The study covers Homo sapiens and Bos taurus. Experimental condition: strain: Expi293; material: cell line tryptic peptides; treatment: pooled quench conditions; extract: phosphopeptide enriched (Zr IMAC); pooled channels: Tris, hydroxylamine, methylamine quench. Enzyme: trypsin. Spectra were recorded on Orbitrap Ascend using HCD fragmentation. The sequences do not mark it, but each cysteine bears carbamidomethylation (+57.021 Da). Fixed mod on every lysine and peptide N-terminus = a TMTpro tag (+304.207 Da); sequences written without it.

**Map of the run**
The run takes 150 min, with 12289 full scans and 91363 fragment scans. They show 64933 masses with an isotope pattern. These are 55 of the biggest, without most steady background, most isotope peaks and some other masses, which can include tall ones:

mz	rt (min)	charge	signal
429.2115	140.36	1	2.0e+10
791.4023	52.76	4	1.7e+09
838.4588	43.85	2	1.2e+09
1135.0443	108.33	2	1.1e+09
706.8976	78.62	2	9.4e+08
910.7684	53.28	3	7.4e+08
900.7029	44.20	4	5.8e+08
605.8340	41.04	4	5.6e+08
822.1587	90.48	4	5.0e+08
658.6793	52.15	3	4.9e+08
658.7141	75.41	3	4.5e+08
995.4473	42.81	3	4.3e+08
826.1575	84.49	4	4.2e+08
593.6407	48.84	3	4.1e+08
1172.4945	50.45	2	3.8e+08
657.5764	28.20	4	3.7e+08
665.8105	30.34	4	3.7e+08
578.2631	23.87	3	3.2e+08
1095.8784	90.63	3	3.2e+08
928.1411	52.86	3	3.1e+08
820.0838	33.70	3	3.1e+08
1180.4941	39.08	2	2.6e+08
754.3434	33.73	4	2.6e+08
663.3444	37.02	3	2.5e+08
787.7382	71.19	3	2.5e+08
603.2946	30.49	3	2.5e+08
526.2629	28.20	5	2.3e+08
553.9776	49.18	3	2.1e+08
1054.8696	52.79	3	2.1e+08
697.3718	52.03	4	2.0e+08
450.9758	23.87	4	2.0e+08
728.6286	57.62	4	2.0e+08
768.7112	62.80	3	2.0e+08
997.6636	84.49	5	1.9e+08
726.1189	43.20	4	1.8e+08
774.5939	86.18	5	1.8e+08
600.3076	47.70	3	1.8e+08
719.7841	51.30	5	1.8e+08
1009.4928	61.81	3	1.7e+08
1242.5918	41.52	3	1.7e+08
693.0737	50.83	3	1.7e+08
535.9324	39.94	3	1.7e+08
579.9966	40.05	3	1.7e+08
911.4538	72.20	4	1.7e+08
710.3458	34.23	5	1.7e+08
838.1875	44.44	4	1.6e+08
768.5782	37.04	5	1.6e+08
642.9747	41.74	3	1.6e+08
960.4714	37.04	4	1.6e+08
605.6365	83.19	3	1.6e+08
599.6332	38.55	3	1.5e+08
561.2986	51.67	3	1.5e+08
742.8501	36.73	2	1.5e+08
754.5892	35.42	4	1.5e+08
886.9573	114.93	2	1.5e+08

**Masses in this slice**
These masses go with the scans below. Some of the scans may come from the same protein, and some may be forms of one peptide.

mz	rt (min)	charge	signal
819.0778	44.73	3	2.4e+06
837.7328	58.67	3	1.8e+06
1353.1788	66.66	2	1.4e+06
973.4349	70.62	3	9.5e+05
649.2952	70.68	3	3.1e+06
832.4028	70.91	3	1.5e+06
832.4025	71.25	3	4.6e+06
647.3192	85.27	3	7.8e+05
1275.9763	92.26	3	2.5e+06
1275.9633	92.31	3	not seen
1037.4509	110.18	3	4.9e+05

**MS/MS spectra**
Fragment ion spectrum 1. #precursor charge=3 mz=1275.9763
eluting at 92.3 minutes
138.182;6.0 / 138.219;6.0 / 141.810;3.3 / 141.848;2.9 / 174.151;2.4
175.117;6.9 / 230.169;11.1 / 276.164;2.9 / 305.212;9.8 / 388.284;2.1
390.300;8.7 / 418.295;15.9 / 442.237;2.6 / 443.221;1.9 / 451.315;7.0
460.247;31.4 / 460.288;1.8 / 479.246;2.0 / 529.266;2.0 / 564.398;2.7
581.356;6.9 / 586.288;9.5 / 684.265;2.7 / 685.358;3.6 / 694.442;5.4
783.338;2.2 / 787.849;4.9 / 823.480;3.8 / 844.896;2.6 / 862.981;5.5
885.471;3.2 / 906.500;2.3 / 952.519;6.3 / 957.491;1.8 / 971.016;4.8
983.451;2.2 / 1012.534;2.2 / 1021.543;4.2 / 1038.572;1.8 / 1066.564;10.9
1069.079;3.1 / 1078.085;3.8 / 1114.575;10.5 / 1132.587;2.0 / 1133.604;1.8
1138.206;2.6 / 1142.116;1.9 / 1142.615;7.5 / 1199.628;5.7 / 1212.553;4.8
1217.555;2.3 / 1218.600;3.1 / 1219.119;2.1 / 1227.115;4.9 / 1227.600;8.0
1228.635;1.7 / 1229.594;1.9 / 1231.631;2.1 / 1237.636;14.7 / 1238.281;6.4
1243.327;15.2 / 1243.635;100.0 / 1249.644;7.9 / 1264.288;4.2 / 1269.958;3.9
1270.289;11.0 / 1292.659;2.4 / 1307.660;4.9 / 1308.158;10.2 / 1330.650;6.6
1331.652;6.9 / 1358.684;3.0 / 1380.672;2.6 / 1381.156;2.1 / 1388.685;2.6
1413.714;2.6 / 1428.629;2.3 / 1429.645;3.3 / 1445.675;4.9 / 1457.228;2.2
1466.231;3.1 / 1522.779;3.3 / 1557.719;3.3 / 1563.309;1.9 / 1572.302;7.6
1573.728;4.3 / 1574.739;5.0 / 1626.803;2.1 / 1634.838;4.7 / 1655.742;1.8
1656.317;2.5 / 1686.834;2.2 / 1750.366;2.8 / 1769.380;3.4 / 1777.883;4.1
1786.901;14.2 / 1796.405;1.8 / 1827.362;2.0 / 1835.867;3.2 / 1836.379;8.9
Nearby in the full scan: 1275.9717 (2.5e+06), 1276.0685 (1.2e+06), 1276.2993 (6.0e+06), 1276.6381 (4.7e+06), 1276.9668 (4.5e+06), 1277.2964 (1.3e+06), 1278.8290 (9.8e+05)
Labelled peaks:
175.12 y1 +R
276.16 y2 +T
460.25 y4 +PS
684.27 y6 +GS[Phospho]
783.34 y7 +V
983.45 y9 +SL
1212.55 y11 +TQ
1428.63 y13 +TD
418.30 b1 +I
581.36 b2 +Y
694.44 b3 +L
823.48 b4 +E
952.52 b5 +E
1066.56 b6 +N
1292.66 b8 +PE
862.98 b9 2+ +K
906.50 b10 2+ +S
971.02 b11 2+ +E
1021.54 b12 2+ +T
1078.09 b13 2+ +I
1142.12 b14 2+ +Q
1199.63 b15 2+ +D
1307.66 b17 2+ +TD
442.24 y4-H2O
443.22 y4-NH3
529.27 y5-H3PO4
586.29 y6-H3PO4
685.36 y7-H3PO4
885.47 y9-H3PO4
1114.58 y11-H3PO4
1229.59 y12-H3PO4
1330.65 y13-H3PO4
1445.68 y14-H3PO4
1573.73 y15-H3PO4
1686.83 y16-H3PO4
1388.69 y23-H3PO4 2+
1557.72 y25-H2O 2+
1012.53 b12-H2O 2+
1069.08 b13-H2O 2+
1133.60 b14-NH3 2+
1413.71 b19-NH3 2+
1457.23 b20-NH3 2+
1563.31 b22-NH3 2+
1634.84 b24-H3PO4 2+
390.30 a1
1038.57 a6
1269.96 parent-H2O 3+
1270.29 parent-NH3 3+
305.21 tag ion
1308.16 b17 2+ 13C
1331.65 y13-H3PO4 13C
1429.65 y13 13C
1574.74 y15-H3PO4 13C
Possible peptides:
  IYLEENPEKSETIQDTDTQSLVGS[Phospho]PSTR: highly likely

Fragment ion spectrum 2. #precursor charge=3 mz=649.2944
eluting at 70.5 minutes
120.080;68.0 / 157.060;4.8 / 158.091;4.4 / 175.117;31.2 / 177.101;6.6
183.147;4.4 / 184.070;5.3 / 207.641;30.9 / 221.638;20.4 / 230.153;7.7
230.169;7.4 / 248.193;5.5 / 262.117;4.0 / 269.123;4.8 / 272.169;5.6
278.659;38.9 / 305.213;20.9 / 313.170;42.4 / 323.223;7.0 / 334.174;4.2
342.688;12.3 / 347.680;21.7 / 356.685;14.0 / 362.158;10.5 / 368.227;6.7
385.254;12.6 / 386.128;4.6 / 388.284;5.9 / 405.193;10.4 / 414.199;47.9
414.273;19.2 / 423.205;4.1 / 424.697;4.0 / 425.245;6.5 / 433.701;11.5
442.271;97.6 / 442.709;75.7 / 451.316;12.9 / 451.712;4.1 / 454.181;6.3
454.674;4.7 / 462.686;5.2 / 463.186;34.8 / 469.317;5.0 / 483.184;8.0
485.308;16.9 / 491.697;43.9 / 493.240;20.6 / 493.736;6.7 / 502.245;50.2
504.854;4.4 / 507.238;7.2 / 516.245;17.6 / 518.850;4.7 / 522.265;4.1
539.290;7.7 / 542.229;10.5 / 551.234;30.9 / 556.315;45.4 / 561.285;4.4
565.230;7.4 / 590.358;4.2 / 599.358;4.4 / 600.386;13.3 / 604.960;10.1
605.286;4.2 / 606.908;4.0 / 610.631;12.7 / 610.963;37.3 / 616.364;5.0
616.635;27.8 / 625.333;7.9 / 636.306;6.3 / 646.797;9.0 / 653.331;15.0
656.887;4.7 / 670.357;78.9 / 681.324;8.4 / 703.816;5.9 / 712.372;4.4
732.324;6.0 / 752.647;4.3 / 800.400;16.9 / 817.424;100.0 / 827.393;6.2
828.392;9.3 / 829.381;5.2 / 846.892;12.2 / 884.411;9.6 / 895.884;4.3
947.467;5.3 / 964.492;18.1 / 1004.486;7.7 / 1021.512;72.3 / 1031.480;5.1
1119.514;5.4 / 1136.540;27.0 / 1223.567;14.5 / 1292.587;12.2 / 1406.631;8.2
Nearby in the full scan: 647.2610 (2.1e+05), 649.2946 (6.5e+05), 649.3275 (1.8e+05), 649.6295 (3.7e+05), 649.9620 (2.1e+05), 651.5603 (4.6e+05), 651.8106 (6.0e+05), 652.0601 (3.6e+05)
Labelled peaks:
175.12 y1 +R
385.25 y3 +PL
670.36 y6 +NNG
817.42 y7 +F
964.49 y8 +F
1021.51 y9 +G
1136.54 y10 +D
1223.57 y11 +S
442.27 b1 +H
221.64 b1 2+
556.32 b2 +N
278.66 b2 2+
362.16 b3 2+ +S[Phospho]
463.19 b5 2+ +SD
491.70 b6 2+ +G
565.23 b7 2+ +F
158.09 y1-NH3
368.23 y3-NH3
425.25 y4-NH3
653.33 y6-NH3
800.40 y7-NH3
947.47 y8-NH3
1004.49 y9-NH3
1119.51 y10-NH3
539.29 b2-NH3
625.33 b3-H3PO4
313.17 b3-H3PO4 2+
356.69 b4-H3PO4 2+
827.39 b5-H3PO4
414.20 b5-H3PO4 2+
454.18 b5-H2O 2+
454.67 b5-NH3 2+
884.41 b6-H3PO4
442.71 b6-H3PO4 2+
483.18 b6-NH3 2+
1031.48 b7-H3PO4
516.25 b7-H3PO4 2+
1292.59 b9-H3PO4
646.80 b9-H3PO4 2+
1406.63 b10-H3PO4
703.82 b10-H3PO4 2+
732.32 b11-H3PO4 2+
414.27 a1
616.64 parent-H3PO4 3+
262.12 int(FN)
269.12 int(NGP)
120.08 immonium F
305.21 tag ion
Possible peptides:
  HNS[Phospho]SDGFFNNGPLR: almost certain

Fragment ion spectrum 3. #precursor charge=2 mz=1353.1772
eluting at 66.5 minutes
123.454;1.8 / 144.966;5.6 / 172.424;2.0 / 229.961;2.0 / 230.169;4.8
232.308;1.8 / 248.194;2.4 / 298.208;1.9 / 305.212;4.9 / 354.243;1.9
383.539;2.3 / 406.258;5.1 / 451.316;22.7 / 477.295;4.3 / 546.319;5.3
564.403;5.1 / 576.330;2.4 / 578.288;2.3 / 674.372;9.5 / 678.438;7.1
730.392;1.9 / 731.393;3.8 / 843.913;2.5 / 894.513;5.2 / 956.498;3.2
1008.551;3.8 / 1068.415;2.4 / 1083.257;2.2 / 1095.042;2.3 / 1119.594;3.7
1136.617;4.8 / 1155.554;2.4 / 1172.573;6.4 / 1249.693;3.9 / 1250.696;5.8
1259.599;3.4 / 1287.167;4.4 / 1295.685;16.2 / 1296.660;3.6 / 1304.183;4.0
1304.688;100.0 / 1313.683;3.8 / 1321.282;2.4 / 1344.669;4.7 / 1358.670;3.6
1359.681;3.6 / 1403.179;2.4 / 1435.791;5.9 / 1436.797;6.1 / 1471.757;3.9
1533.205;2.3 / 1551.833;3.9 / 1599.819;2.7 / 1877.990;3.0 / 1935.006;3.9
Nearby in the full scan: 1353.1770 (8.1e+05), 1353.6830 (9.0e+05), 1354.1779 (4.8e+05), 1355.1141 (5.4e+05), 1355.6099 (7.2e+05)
Labelled peaks:
451.32 y1 +K
564.40 y2 +I
678.44 y3 +N
894.51 y5 +SE
1008.55 y6 +N
1136.62 y7 +Q
1249.69 y8 +I
1435.79 y10 +SV
406.26 b1 +T
477.30 b2 +A
1119.59 y7-NH3
546.32 b3-H3PO4
674.37 b4-H3PO4
731.39 b5-H3PO4
956.50 b7-H3PO4
1172.57 b9-H3PO4
1259.60 b10-H3PO4
1358.67 b11-H3PO4
1471.76 b12-H3PO4
1599.82 b13-H3PO4
1304.18 parent-H3PO4 2+
1344.67 parent-NH3 2+
305.21 tag ion
1250.70 y8 13C
1359.68 b11-H3PO4 13C
1436.80 y10 13C
Possible peptides:
  TAS[Phospho]QGPQTDSVIQNSENIK: almost certain

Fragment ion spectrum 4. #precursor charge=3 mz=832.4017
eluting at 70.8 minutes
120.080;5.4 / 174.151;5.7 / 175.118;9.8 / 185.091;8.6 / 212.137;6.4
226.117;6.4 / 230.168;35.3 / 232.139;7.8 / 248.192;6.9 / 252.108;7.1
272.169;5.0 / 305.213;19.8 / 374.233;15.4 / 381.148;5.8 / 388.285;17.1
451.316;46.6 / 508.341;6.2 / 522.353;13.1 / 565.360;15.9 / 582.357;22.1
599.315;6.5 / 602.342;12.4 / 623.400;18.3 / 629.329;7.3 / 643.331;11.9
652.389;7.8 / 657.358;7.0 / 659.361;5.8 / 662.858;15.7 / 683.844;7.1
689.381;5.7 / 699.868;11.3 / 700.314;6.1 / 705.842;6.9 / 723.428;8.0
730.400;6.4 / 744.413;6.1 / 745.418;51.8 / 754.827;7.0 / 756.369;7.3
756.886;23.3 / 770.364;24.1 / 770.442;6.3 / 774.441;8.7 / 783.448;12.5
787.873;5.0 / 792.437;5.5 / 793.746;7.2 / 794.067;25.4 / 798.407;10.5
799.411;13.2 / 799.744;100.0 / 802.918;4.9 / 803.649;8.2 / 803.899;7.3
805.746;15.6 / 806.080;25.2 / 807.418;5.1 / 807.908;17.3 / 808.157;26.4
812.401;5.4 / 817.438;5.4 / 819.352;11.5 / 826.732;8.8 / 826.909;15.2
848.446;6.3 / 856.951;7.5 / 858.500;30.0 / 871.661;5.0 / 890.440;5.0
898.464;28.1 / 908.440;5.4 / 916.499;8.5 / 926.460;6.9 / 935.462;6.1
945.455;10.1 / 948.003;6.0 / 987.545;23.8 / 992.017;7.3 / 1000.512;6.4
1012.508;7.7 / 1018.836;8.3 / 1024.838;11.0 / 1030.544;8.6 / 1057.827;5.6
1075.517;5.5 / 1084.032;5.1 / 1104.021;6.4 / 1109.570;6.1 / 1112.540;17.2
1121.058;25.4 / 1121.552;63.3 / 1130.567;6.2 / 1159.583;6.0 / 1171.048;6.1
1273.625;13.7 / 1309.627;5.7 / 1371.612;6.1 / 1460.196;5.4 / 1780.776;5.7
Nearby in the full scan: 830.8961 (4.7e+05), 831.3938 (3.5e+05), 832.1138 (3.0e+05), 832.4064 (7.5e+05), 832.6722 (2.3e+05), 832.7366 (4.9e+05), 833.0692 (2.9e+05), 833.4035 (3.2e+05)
Labelled peaks:
451.32 y1 +K
582.36 y2 +M
745.42 y3 +Y
858.50 y4 +I
987.55 y5 +E
1012.51 y15 2+
700.31 b3 +S[Phospho]LD
1371.61 b10
754.83 b11 2+ +H
819.35 b12 2+ +E
602.34 b3-H3PO4
659.36 b4-H3PO4
730.40 b5-H3PO4
817.44 b6-H3PO4
916.50 b7-H3PO4
1030.54 b8-H3PO4
1159.58 b9-H3PO4
1273.63 b10-H3PO4
705.84 b11-H3PO4 2+
770.36 b12-H3PO4 2+
826.91 b13-H3PO4 2+
908.44 b14-H3PO4 2+
799.74 parent-H3PO4 3+
826.73 parent-NH3 3+
381.15 int(ENH)
305.21 tag ion
Possible peptides:
  S[Phospho]LDGASVNENHEIYMK: almost certain

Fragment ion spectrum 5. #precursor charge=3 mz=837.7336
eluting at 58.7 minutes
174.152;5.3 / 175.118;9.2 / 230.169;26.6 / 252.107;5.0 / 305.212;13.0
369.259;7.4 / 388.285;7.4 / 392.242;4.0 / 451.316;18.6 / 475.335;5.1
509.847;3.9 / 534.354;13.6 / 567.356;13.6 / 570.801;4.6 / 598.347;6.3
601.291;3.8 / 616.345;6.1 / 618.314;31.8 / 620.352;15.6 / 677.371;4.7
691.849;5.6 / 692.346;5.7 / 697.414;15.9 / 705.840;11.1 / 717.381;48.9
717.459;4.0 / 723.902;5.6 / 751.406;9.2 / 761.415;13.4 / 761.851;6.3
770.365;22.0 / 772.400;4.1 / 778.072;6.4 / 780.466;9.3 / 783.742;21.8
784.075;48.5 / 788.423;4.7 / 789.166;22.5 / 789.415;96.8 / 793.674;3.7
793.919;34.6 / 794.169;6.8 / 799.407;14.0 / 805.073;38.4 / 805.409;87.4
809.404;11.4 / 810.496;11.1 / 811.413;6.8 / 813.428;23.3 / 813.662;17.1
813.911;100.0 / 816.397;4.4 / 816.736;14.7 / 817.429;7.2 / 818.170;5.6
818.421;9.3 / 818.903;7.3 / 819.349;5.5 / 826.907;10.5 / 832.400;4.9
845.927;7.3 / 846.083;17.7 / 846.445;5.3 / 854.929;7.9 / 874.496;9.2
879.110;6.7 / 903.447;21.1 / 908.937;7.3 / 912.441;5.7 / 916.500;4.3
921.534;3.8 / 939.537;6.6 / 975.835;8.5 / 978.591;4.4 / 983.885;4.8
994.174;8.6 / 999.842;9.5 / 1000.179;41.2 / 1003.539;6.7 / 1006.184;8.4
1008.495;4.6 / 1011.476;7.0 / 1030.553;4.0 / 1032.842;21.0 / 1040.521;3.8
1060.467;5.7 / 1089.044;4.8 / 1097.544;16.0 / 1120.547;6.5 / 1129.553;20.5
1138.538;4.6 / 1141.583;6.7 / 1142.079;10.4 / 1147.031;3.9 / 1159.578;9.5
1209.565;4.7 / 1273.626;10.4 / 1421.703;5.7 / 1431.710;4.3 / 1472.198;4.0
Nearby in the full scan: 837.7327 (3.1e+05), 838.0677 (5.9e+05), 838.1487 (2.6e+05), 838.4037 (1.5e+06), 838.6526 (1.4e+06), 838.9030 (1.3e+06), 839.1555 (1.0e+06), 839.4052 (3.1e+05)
Against scan 4, the neutral mass is about 16.00 Da heavier. Shared peaks include scan 4's b12 2+ and y1. Shifted by that mass: scan 4's y2 to 598.35, y3 to 761.42, y4 to 874.50, y5 to 1003.54.
Labelled peaks:
451.32 y1 +K
598.35 y2 +M[Oxidation]
761.42 y3 +Y
874.50 y4 +I
1003.54 y5 +E
570.80 y6 2+ +H
692.35 y8 2+ +EN
1060.47 y15 2+
392.24 b1 +S
620.35 b3 +LD
677.37 b4 +G
819.35 b12 2+
534.35 y2-CH4SO
697.41 y3-CH4SO
810.50 y4-CH4SO
939.54 y5-CH4SO
817.43 b6-H3PO4
916.50 b7-H3PO4
1030.55 b8-H3PO4
1159.58 b9-H3PO4
1273.63 b10-H3PO4
705.84 b11-H3PO4 2+
770.37 b12-H3PO4 2+
826.91 b13-H3PO4 2+
805.07 parent-H3PO4 3+
816.40 parent-CH4SO 3+
305.21 tag ion
805.41 parent-H3PO4 3+ 13C
Possible peptides:
  SLDGAS[Phospho]VNENHEIYM[Oxidation]K: almost certain

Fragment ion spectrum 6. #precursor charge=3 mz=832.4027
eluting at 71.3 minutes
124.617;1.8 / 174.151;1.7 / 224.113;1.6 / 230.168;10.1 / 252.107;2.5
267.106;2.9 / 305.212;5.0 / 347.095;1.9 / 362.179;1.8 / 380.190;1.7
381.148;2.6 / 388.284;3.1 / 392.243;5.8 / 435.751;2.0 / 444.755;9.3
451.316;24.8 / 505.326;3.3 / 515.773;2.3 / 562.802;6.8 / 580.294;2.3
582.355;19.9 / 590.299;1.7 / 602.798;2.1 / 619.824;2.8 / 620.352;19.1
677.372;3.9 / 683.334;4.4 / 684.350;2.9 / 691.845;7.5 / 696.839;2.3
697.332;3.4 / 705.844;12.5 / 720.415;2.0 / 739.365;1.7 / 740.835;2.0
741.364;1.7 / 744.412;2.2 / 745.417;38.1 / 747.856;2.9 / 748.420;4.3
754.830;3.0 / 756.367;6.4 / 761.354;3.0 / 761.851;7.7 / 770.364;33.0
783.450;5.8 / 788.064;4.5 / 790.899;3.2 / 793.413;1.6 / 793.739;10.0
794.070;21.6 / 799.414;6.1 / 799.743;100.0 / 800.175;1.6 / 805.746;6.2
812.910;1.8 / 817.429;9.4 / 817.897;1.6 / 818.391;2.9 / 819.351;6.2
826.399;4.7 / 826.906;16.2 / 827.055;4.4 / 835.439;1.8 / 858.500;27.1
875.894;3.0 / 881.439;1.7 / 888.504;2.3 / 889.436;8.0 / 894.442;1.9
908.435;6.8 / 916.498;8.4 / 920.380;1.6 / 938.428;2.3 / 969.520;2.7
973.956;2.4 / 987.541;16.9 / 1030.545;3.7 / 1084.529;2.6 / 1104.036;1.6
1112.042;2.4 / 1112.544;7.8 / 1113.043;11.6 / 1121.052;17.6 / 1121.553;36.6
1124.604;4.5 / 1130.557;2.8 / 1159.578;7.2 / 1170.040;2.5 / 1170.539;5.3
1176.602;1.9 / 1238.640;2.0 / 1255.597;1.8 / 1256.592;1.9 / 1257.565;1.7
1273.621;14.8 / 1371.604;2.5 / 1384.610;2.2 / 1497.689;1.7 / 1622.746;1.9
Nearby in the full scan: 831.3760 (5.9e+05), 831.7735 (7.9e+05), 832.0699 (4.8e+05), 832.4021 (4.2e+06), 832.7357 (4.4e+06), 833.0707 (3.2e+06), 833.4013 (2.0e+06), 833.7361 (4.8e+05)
The same precursor as scan 4 and at about the same time. A modification may sit on another residue here, which would move the fragments between the two sites. Shared peaks include that scan's b10, b11 2+, b12 2+, y1, y2, y3, y4 and y5.
Labelled peaks:
451.32 y1 +K
582.36 y2 +M
745.42 y3 +Y
858.50 y4 +I
987.54 y5 +E
1124.60 y6 +H
562.80 y6 2+
1238.64 y7 +N
619.82 y7 2+
684.35 y8 2+ +E
741.36 y9 2+ +N
790.90 y10 2+ +V
938.43 y13 2+ +GAS[Phospho]
392.24 b1 +S
505.33 b2 +L
620.35 b3 +D
677.37 b4 +G
1257.57 b9
1371.60 b10 +N
754.83 b11 2+ +H
819.35 b12 2+ +E
875.89 b13 2+ +I
889.44 y13-H3PO4 2+
817.43 b6-H3PO4
916.50 b7-H3PO4
1030.55 b8-H3PO4
1159.58 b9-H3PO4
1273.62 b10-H3PO4
705.84 b11-H3PO4 2+
770.36 b12-H3PO4 2+
826.91 b13-H3PO4 2+
908.44 b14-H3PO4 2+
973.96 b15-H3PO4 2+
799.74 parent-H3PO4 3+
826.40 parent-H2O 3+
224.11 int(NH-CO)
252.11 int(NH)
267.11 int(HE)
362.18 int(HEI-H2O)
380.19 int(HEI)
381.15 int(ENH)
305.21 tag ion
Possible peptides:
  SLDGAS[Phospho]VNENHEIYMK: almost certain

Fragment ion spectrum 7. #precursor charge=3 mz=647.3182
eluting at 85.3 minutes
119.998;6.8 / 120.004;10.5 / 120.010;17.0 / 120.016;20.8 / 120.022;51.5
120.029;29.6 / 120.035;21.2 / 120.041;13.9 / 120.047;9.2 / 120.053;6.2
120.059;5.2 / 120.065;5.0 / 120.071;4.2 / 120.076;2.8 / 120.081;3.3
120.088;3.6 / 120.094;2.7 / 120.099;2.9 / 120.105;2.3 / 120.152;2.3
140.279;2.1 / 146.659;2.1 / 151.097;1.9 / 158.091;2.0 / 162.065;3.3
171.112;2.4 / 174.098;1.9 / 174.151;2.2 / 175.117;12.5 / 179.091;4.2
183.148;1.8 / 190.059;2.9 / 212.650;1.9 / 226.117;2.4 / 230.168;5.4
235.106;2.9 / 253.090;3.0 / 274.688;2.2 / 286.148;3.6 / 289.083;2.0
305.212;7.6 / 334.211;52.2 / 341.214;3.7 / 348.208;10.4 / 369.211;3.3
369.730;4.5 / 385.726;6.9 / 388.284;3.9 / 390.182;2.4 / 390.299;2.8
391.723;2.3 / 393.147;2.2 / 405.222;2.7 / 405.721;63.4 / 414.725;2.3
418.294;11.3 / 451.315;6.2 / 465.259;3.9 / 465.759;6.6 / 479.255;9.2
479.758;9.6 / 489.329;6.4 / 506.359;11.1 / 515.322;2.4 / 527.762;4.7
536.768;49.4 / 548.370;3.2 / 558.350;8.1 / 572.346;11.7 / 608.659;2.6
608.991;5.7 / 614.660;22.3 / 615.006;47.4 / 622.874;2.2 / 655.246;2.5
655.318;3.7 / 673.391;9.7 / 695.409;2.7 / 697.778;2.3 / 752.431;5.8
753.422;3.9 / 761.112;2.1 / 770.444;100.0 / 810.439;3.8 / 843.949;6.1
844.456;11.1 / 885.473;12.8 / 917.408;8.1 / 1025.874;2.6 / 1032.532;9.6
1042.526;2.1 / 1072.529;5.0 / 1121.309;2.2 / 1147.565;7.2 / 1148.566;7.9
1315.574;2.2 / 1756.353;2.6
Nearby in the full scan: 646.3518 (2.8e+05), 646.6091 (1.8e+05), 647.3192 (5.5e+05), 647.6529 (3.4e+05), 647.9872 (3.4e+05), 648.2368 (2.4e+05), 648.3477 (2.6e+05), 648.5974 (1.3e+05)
Labelled peaks:
175.12 y1 +R
515.32 y4 +LVQ
572.35 y5 +G
673.39 y6 +T
770.44 y7 +P
385.73 y7 2+
885.47 y8 +D
1032.53 y9 +F
1147.57 y10 +D
418.29 b1 +I
489.33 b2 +A
158.09 y1-NH3
286.15 y2-NH3
752.43 y7-H2O
753.42 y7-NH3
558.35 b3-H3PO4
695.41 b4-H3PO4
348.21 b4-H3PO4 2+
810.44 b5-H3PO4
405.72 b5-H3PO4 2+
479.26 b6-H3PO4 2+
1072.53 b7-H3PO4
536.77 b7-H3PO4 2+
390.30 a1
614.66 parent-H3PO4 3+
171.11 int(GL)
253.09 int(HD)
341.21 int(LVQ)
369.21 int(PTGL)
120.08 immonium F
305.21 tag ion
479.76 b6-H3PO4 2+ 13C
1148.57 y10 13C
Possible peptides:
  IAS[Phospho]HDFDPTGLVQR: almost certain

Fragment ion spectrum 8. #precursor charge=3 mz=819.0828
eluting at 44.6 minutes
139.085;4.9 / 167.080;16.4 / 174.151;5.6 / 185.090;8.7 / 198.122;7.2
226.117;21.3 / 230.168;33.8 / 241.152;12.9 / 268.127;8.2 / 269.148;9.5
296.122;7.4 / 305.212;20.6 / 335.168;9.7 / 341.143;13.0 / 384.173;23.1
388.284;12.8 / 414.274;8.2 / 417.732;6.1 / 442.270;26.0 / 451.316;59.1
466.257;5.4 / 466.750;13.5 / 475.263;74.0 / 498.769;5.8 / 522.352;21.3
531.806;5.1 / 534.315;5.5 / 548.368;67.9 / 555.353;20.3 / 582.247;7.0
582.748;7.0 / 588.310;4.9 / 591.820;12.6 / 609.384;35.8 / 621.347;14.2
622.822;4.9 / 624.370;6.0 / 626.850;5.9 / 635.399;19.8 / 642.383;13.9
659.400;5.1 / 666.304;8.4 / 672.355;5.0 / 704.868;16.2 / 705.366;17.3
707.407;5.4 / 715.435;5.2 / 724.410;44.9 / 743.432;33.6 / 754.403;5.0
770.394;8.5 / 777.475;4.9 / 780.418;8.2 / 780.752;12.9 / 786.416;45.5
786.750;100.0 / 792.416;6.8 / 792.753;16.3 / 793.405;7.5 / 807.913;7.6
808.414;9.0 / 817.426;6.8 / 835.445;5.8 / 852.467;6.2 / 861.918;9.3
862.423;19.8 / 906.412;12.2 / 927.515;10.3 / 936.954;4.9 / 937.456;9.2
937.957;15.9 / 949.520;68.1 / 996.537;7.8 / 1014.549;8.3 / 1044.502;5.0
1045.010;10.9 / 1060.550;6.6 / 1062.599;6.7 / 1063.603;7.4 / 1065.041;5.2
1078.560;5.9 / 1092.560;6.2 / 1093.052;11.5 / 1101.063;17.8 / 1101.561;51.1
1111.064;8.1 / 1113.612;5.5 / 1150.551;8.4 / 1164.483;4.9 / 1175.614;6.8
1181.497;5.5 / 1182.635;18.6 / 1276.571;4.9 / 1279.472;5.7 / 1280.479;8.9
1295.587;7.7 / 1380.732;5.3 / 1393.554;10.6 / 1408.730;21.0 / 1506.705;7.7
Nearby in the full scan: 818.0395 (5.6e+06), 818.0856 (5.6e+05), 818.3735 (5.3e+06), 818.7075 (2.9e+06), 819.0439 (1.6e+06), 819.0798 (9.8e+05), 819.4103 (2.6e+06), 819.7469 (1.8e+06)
Labelled peaks:
451.32 y1 +K
522.35 y2 +A
609.38 y3 +S
724.41 y4 +D
852.47 y5 +Q
949.52 y6 +P
475.26 y6 2+
1078.56 y7 +E
1175.61 y8 +P
588.31 y8 2+
442.27 b1 +H
555.35 b2 +L
642.38 b3 +S
743.43 b4 +T
927.52 b6 +PS
1014.55 b7 +S
1113.61 b8 +V
1506.71 b11 +S[Phospho]PE
835.45 y5-NH3
417.73 y5-H2O 2+
466.26 y6-H2O 2+
466.75 y6-NH3 2+
1060.55 y7-H2O
622.82 y9-H3PO4 2+
672.36 y10-H3PO4 2+
807.91 y13-H3PO4 2+
624.37 b3-H2O
996.54 b7-H2O
498.77 b7-H2O 2+
1182.64 b9-H3PO4
591.82 b9-H3PO4 2+
1408.73 b11-H3PO4
704.87 b11-H3PO4 2+
817.43 b13-H3PO4 2+
414.27 a1
715.44 a4
786.42 parent-H3PO4 3+
167.08 int(PS-H2O)
185.09 int(PS)
198.12 int(PQ-CO)
226.12 int(PQ)
341.14 int(PQD)
305.21 tag ion
705.37 b11-H3PO4 2+ 13C
786.75 parent-H3PO4 3+ 13C
808.41 y13-H3PO4 2+ 13C
Possible peptides:
  HLSTPSSVS[Phospho]PEPQDSAK: almost certain

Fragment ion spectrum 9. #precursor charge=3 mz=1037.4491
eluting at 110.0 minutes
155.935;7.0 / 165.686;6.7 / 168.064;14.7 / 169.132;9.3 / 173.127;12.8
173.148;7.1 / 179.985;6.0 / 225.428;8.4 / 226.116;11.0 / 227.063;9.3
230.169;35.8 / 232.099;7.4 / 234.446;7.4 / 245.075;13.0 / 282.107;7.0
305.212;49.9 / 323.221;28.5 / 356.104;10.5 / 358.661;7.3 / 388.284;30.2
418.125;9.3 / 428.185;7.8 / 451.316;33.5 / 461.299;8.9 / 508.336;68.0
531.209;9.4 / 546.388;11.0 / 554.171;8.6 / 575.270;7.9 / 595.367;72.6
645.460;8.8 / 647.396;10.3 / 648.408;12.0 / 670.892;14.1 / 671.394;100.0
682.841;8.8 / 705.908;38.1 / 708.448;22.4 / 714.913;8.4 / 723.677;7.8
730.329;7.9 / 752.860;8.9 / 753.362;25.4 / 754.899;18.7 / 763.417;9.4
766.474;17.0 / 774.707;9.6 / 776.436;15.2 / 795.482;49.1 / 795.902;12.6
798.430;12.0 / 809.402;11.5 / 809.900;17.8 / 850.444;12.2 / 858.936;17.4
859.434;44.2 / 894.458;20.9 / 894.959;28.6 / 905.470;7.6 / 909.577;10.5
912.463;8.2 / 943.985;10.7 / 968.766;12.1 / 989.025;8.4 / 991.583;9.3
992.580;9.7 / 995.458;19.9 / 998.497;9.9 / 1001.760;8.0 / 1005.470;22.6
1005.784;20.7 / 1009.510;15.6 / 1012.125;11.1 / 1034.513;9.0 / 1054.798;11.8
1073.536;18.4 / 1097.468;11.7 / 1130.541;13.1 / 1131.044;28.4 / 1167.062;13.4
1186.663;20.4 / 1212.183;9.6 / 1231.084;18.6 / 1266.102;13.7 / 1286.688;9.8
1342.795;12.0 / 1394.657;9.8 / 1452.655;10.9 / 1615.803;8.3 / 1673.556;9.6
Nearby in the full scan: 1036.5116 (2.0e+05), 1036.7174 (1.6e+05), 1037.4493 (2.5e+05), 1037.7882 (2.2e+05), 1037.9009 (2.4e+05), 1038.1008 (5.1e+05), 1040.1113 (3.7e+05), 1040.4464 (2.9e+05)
Labelled peaks: no assignments
Possible peptides: no peptide assigned

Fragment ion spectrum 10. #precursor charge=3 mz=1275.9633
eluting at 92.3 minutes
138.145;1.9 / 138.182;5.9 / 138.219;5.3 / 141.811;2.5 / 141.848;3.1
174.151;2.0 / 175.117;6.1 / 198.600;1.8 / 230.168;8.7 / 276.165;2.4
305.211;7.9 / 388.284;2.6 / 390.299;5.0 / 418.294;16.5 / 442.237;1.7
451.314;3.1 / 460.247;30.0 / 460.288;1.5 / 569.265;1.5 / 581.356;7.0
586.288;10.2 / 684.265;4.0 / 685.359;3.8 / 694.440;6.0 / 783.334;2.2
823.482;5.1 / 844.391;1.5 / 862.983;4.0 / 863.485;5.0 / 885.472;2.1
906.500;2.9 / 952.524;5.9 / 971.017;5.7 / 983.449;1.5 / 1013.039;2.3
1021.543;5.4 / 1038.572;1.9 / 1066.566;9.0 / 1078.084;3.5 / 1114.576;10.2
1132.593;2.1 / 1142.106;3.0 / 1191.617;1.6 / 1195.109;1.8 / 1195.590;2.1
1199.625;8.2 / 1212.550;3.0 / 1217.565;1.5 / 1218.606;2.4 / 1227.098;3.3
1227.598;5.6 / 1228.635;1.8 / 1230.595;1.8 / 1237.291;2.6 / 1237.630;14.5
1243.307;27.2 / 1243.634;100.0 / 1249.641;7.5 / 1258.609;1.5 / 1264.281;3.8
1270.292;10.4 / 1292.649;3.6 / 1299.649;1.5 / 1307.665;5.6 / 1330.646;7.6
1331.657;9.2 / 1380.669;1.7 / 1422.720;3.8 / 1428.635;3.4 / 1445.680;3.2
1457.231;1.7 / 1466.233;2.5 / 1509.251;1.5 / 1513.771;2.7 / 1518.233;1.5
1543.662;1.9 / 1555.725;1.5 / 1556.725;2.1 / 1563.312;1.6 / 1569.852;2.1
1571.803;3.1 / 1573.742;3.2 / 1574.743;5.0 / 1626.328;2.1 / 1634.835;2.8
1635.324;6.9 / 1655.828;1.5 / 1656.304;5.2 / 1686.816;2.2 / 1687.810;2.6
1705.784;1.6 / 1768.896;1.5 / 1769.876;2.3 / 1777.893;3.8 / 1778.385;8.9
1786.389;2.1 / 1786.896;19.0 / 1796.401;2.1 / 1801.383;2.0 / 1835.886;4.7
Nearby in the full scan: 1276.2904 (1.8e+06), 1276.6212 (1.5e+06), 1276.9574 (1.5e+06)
Same precursor as scan 1 and at about the same time. Recurring here: that scan's y1, y2, y4, y6, y7, y9, y11 and y13.
Labelled peaks:
175.12 y1 +R
276.17 y2 +T
460.25 y4 +PS
684.27 y6 +GS[Phospho]
783.33 y7 +V
983.45 y9 +SL
1212.55 y11 +TQ
1428.64 y13 +TD
1543.66 y14 +D
1380.67 y22 2+
418.29 b1 +I
581.36 b2 +Y
694.44 b3 +L
823.48 b4 +E
952.52 b5 +E
1066.57 b6 +N
1292.65 b8 +PE
862.98 b9 2+ +K
906.50 b10 2+ +S
971.02 b11 2+ +E
1021.54 b12 2+ +T
1078.08 b13 2+ +I
1142.11 b14 2+ +Q
1199.63 b15 2+ +D
1307.67 b17 2+ +TD
1571.80 b22 2+
442.24 y4-H2O
586.29 y6-H3PO4
685.36 y7-H3PO4
885.47 y9-H3PO4
1114.58 y11-H3PO4
1330.65 y13-H3PO4
1445.68 y14-H3PO4
1573.74 y15-H3PO4
1686.82 y16-H3PO4
1258.61 y20-H2O 2+
1331.66 y22-H3PO4 2+
1013.04 b12-NH3 2+
1457.23 b20-NH3 2+
1513.77 b21-NH3 2+
1634.84 b24-H3PO4 2+
390.30 a1
1038.57 a6
1243.31 parent-H3PO4 3+
1270.29 parent-NH3 3+
305.21 tag ion
863.49 b9 2+ 13C
1243.63 parent-H3PO4 3+ 13C
1574.74 y15-H3PO4 13C
1635.32 b24-H3PO4 2+ 13C
1687.81 y16-H3PO4 13C
Possible peptides:
  IYLEENPEKSETIQDTDTQSLVGS[Phospho]PSTR: almost certain

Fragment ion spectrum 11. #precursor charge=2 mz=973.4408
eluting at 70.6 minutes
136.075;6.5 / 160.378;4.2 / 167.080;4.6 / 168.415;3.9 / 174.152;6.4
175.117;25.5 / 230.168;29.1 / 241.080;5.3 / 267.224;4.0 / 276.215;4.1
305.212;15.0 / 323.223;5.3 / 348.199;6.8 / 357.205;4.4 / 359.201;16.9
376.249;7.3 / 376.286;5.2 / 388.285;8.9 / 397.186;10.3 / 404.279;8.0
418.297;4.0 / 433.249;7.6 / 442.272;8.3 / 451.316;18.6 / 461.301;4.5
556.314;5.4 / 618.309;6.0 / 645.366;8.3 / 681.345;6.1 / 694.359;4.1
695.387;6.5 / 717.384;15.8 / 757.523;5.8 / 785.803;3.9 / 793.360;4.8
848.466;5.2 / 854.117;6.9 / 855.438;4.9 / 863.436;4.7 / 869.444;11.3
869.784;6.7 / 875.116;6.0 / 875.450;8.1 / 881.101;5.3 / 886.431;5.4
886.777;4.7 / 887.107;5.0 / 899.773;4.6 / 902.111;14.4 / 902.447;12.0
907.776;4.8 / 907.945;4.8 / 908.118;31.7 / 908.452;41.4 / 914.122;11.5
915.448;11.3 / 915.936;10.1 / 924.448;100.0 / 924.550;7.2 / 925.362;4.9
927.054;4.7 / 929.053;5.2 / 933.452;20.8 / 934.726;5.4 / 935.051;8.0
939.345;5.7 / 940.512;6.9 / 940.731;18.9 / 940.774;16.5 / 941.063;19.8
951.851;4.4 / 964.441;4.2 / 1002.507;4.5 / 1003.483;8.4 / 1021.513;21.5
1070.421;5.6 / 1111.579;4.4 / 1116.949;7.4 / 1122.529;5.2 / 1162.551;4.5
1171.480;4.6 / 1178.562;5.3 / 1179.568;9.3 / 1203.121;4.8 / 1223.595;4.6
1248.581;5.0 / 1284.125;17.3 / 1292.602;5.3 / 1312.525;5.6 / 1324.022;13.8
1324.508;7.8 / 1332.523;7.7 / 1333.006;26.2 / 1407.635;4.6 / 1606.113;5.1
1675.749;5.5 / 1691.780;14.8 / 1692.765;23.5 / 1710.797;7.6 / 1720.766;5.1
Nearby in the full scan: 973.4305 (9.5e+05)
The same neutral mass as scan 2, in a different charge state and at about the same time. Recurring here: scan 2's b1, b2, y1 and y9.
Labelled peaks:
175.12 y1 +R
1021.51 y9
1223.60 y11 +SD
442.27 b1 +H
556.31 b2 +N
925.36 b5 +S[Phospho]SD
1178.56 b8-H3PO4
1292.60 b9-H3PO4
924.45 parent-H3PO4 2+
964.44 parent-H2O 2+
305.21 tag ion
Possible peptides:
  HNS[Phospho]SDGFFNNGPLR: about even
  HNSS[Phospho]DGFFNNGPLR: less likely
Too few site-determining ions to place the modification firmly.

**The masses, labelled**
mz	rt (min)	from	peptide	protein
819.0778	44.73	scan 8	HLSTPSSVS[Phospho]PEPQDSAK	ARHGEF12 (or a close relative)
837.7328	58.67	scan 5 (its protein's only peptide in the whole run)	SLDGAS[Phospho]VNENHEIYM[Oxidation]K	EPB41L3 (or a close relative) (rests on one peptide)
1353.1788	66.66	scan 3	TAS[Phospho]QGPQTDSVIQNSENIK	ARHGEF12 (or a close relative)
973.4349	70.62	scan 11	HNS[Phospho]SDGFFNNGPLR (site uncertain)	GPBP1L1
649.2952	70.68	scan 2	HNS[Phospho]SDGFFNNGPLR	GPBP1L1
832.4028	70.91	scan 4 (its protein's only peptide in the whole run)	S[Phospho]LDGASVNENHEIYMK	EPB41L3 (or a close relative) (rests on one peptide)
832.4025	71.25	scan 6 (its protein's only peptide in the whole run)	SLDGAS[Phospho]VNENHEIYMK	EPB41L3 (or a close relative) (rests on one peptide)
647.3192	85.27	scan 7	IAS[Phospho]HDFDPTGLVQR	ARHGEF12
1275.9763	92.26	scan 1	IYLEENPEKSETIQDTDTQSLVGS[Phospho]PSTR	ARHGEF12 (or a close relative)
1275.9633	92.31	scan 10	IYLEENPEKSETIQDTDTQSLVGS[Phospho]PSTR	ARHGEF12 (or a close relative)
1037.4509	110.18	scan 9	no label	-

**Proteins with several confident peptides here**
- Scans 1, 3, 7, 8 and 10: 4 peptides of Isoform 2 of Rho guanine nucleotide exchange factor 12 (ARHGEF12, Q9NZN5-2). These scans cover residues 39-52, 299-326, 610-626 and 1267-1285 of its 1525 residues. 3 of the peptides could also come from a close relative.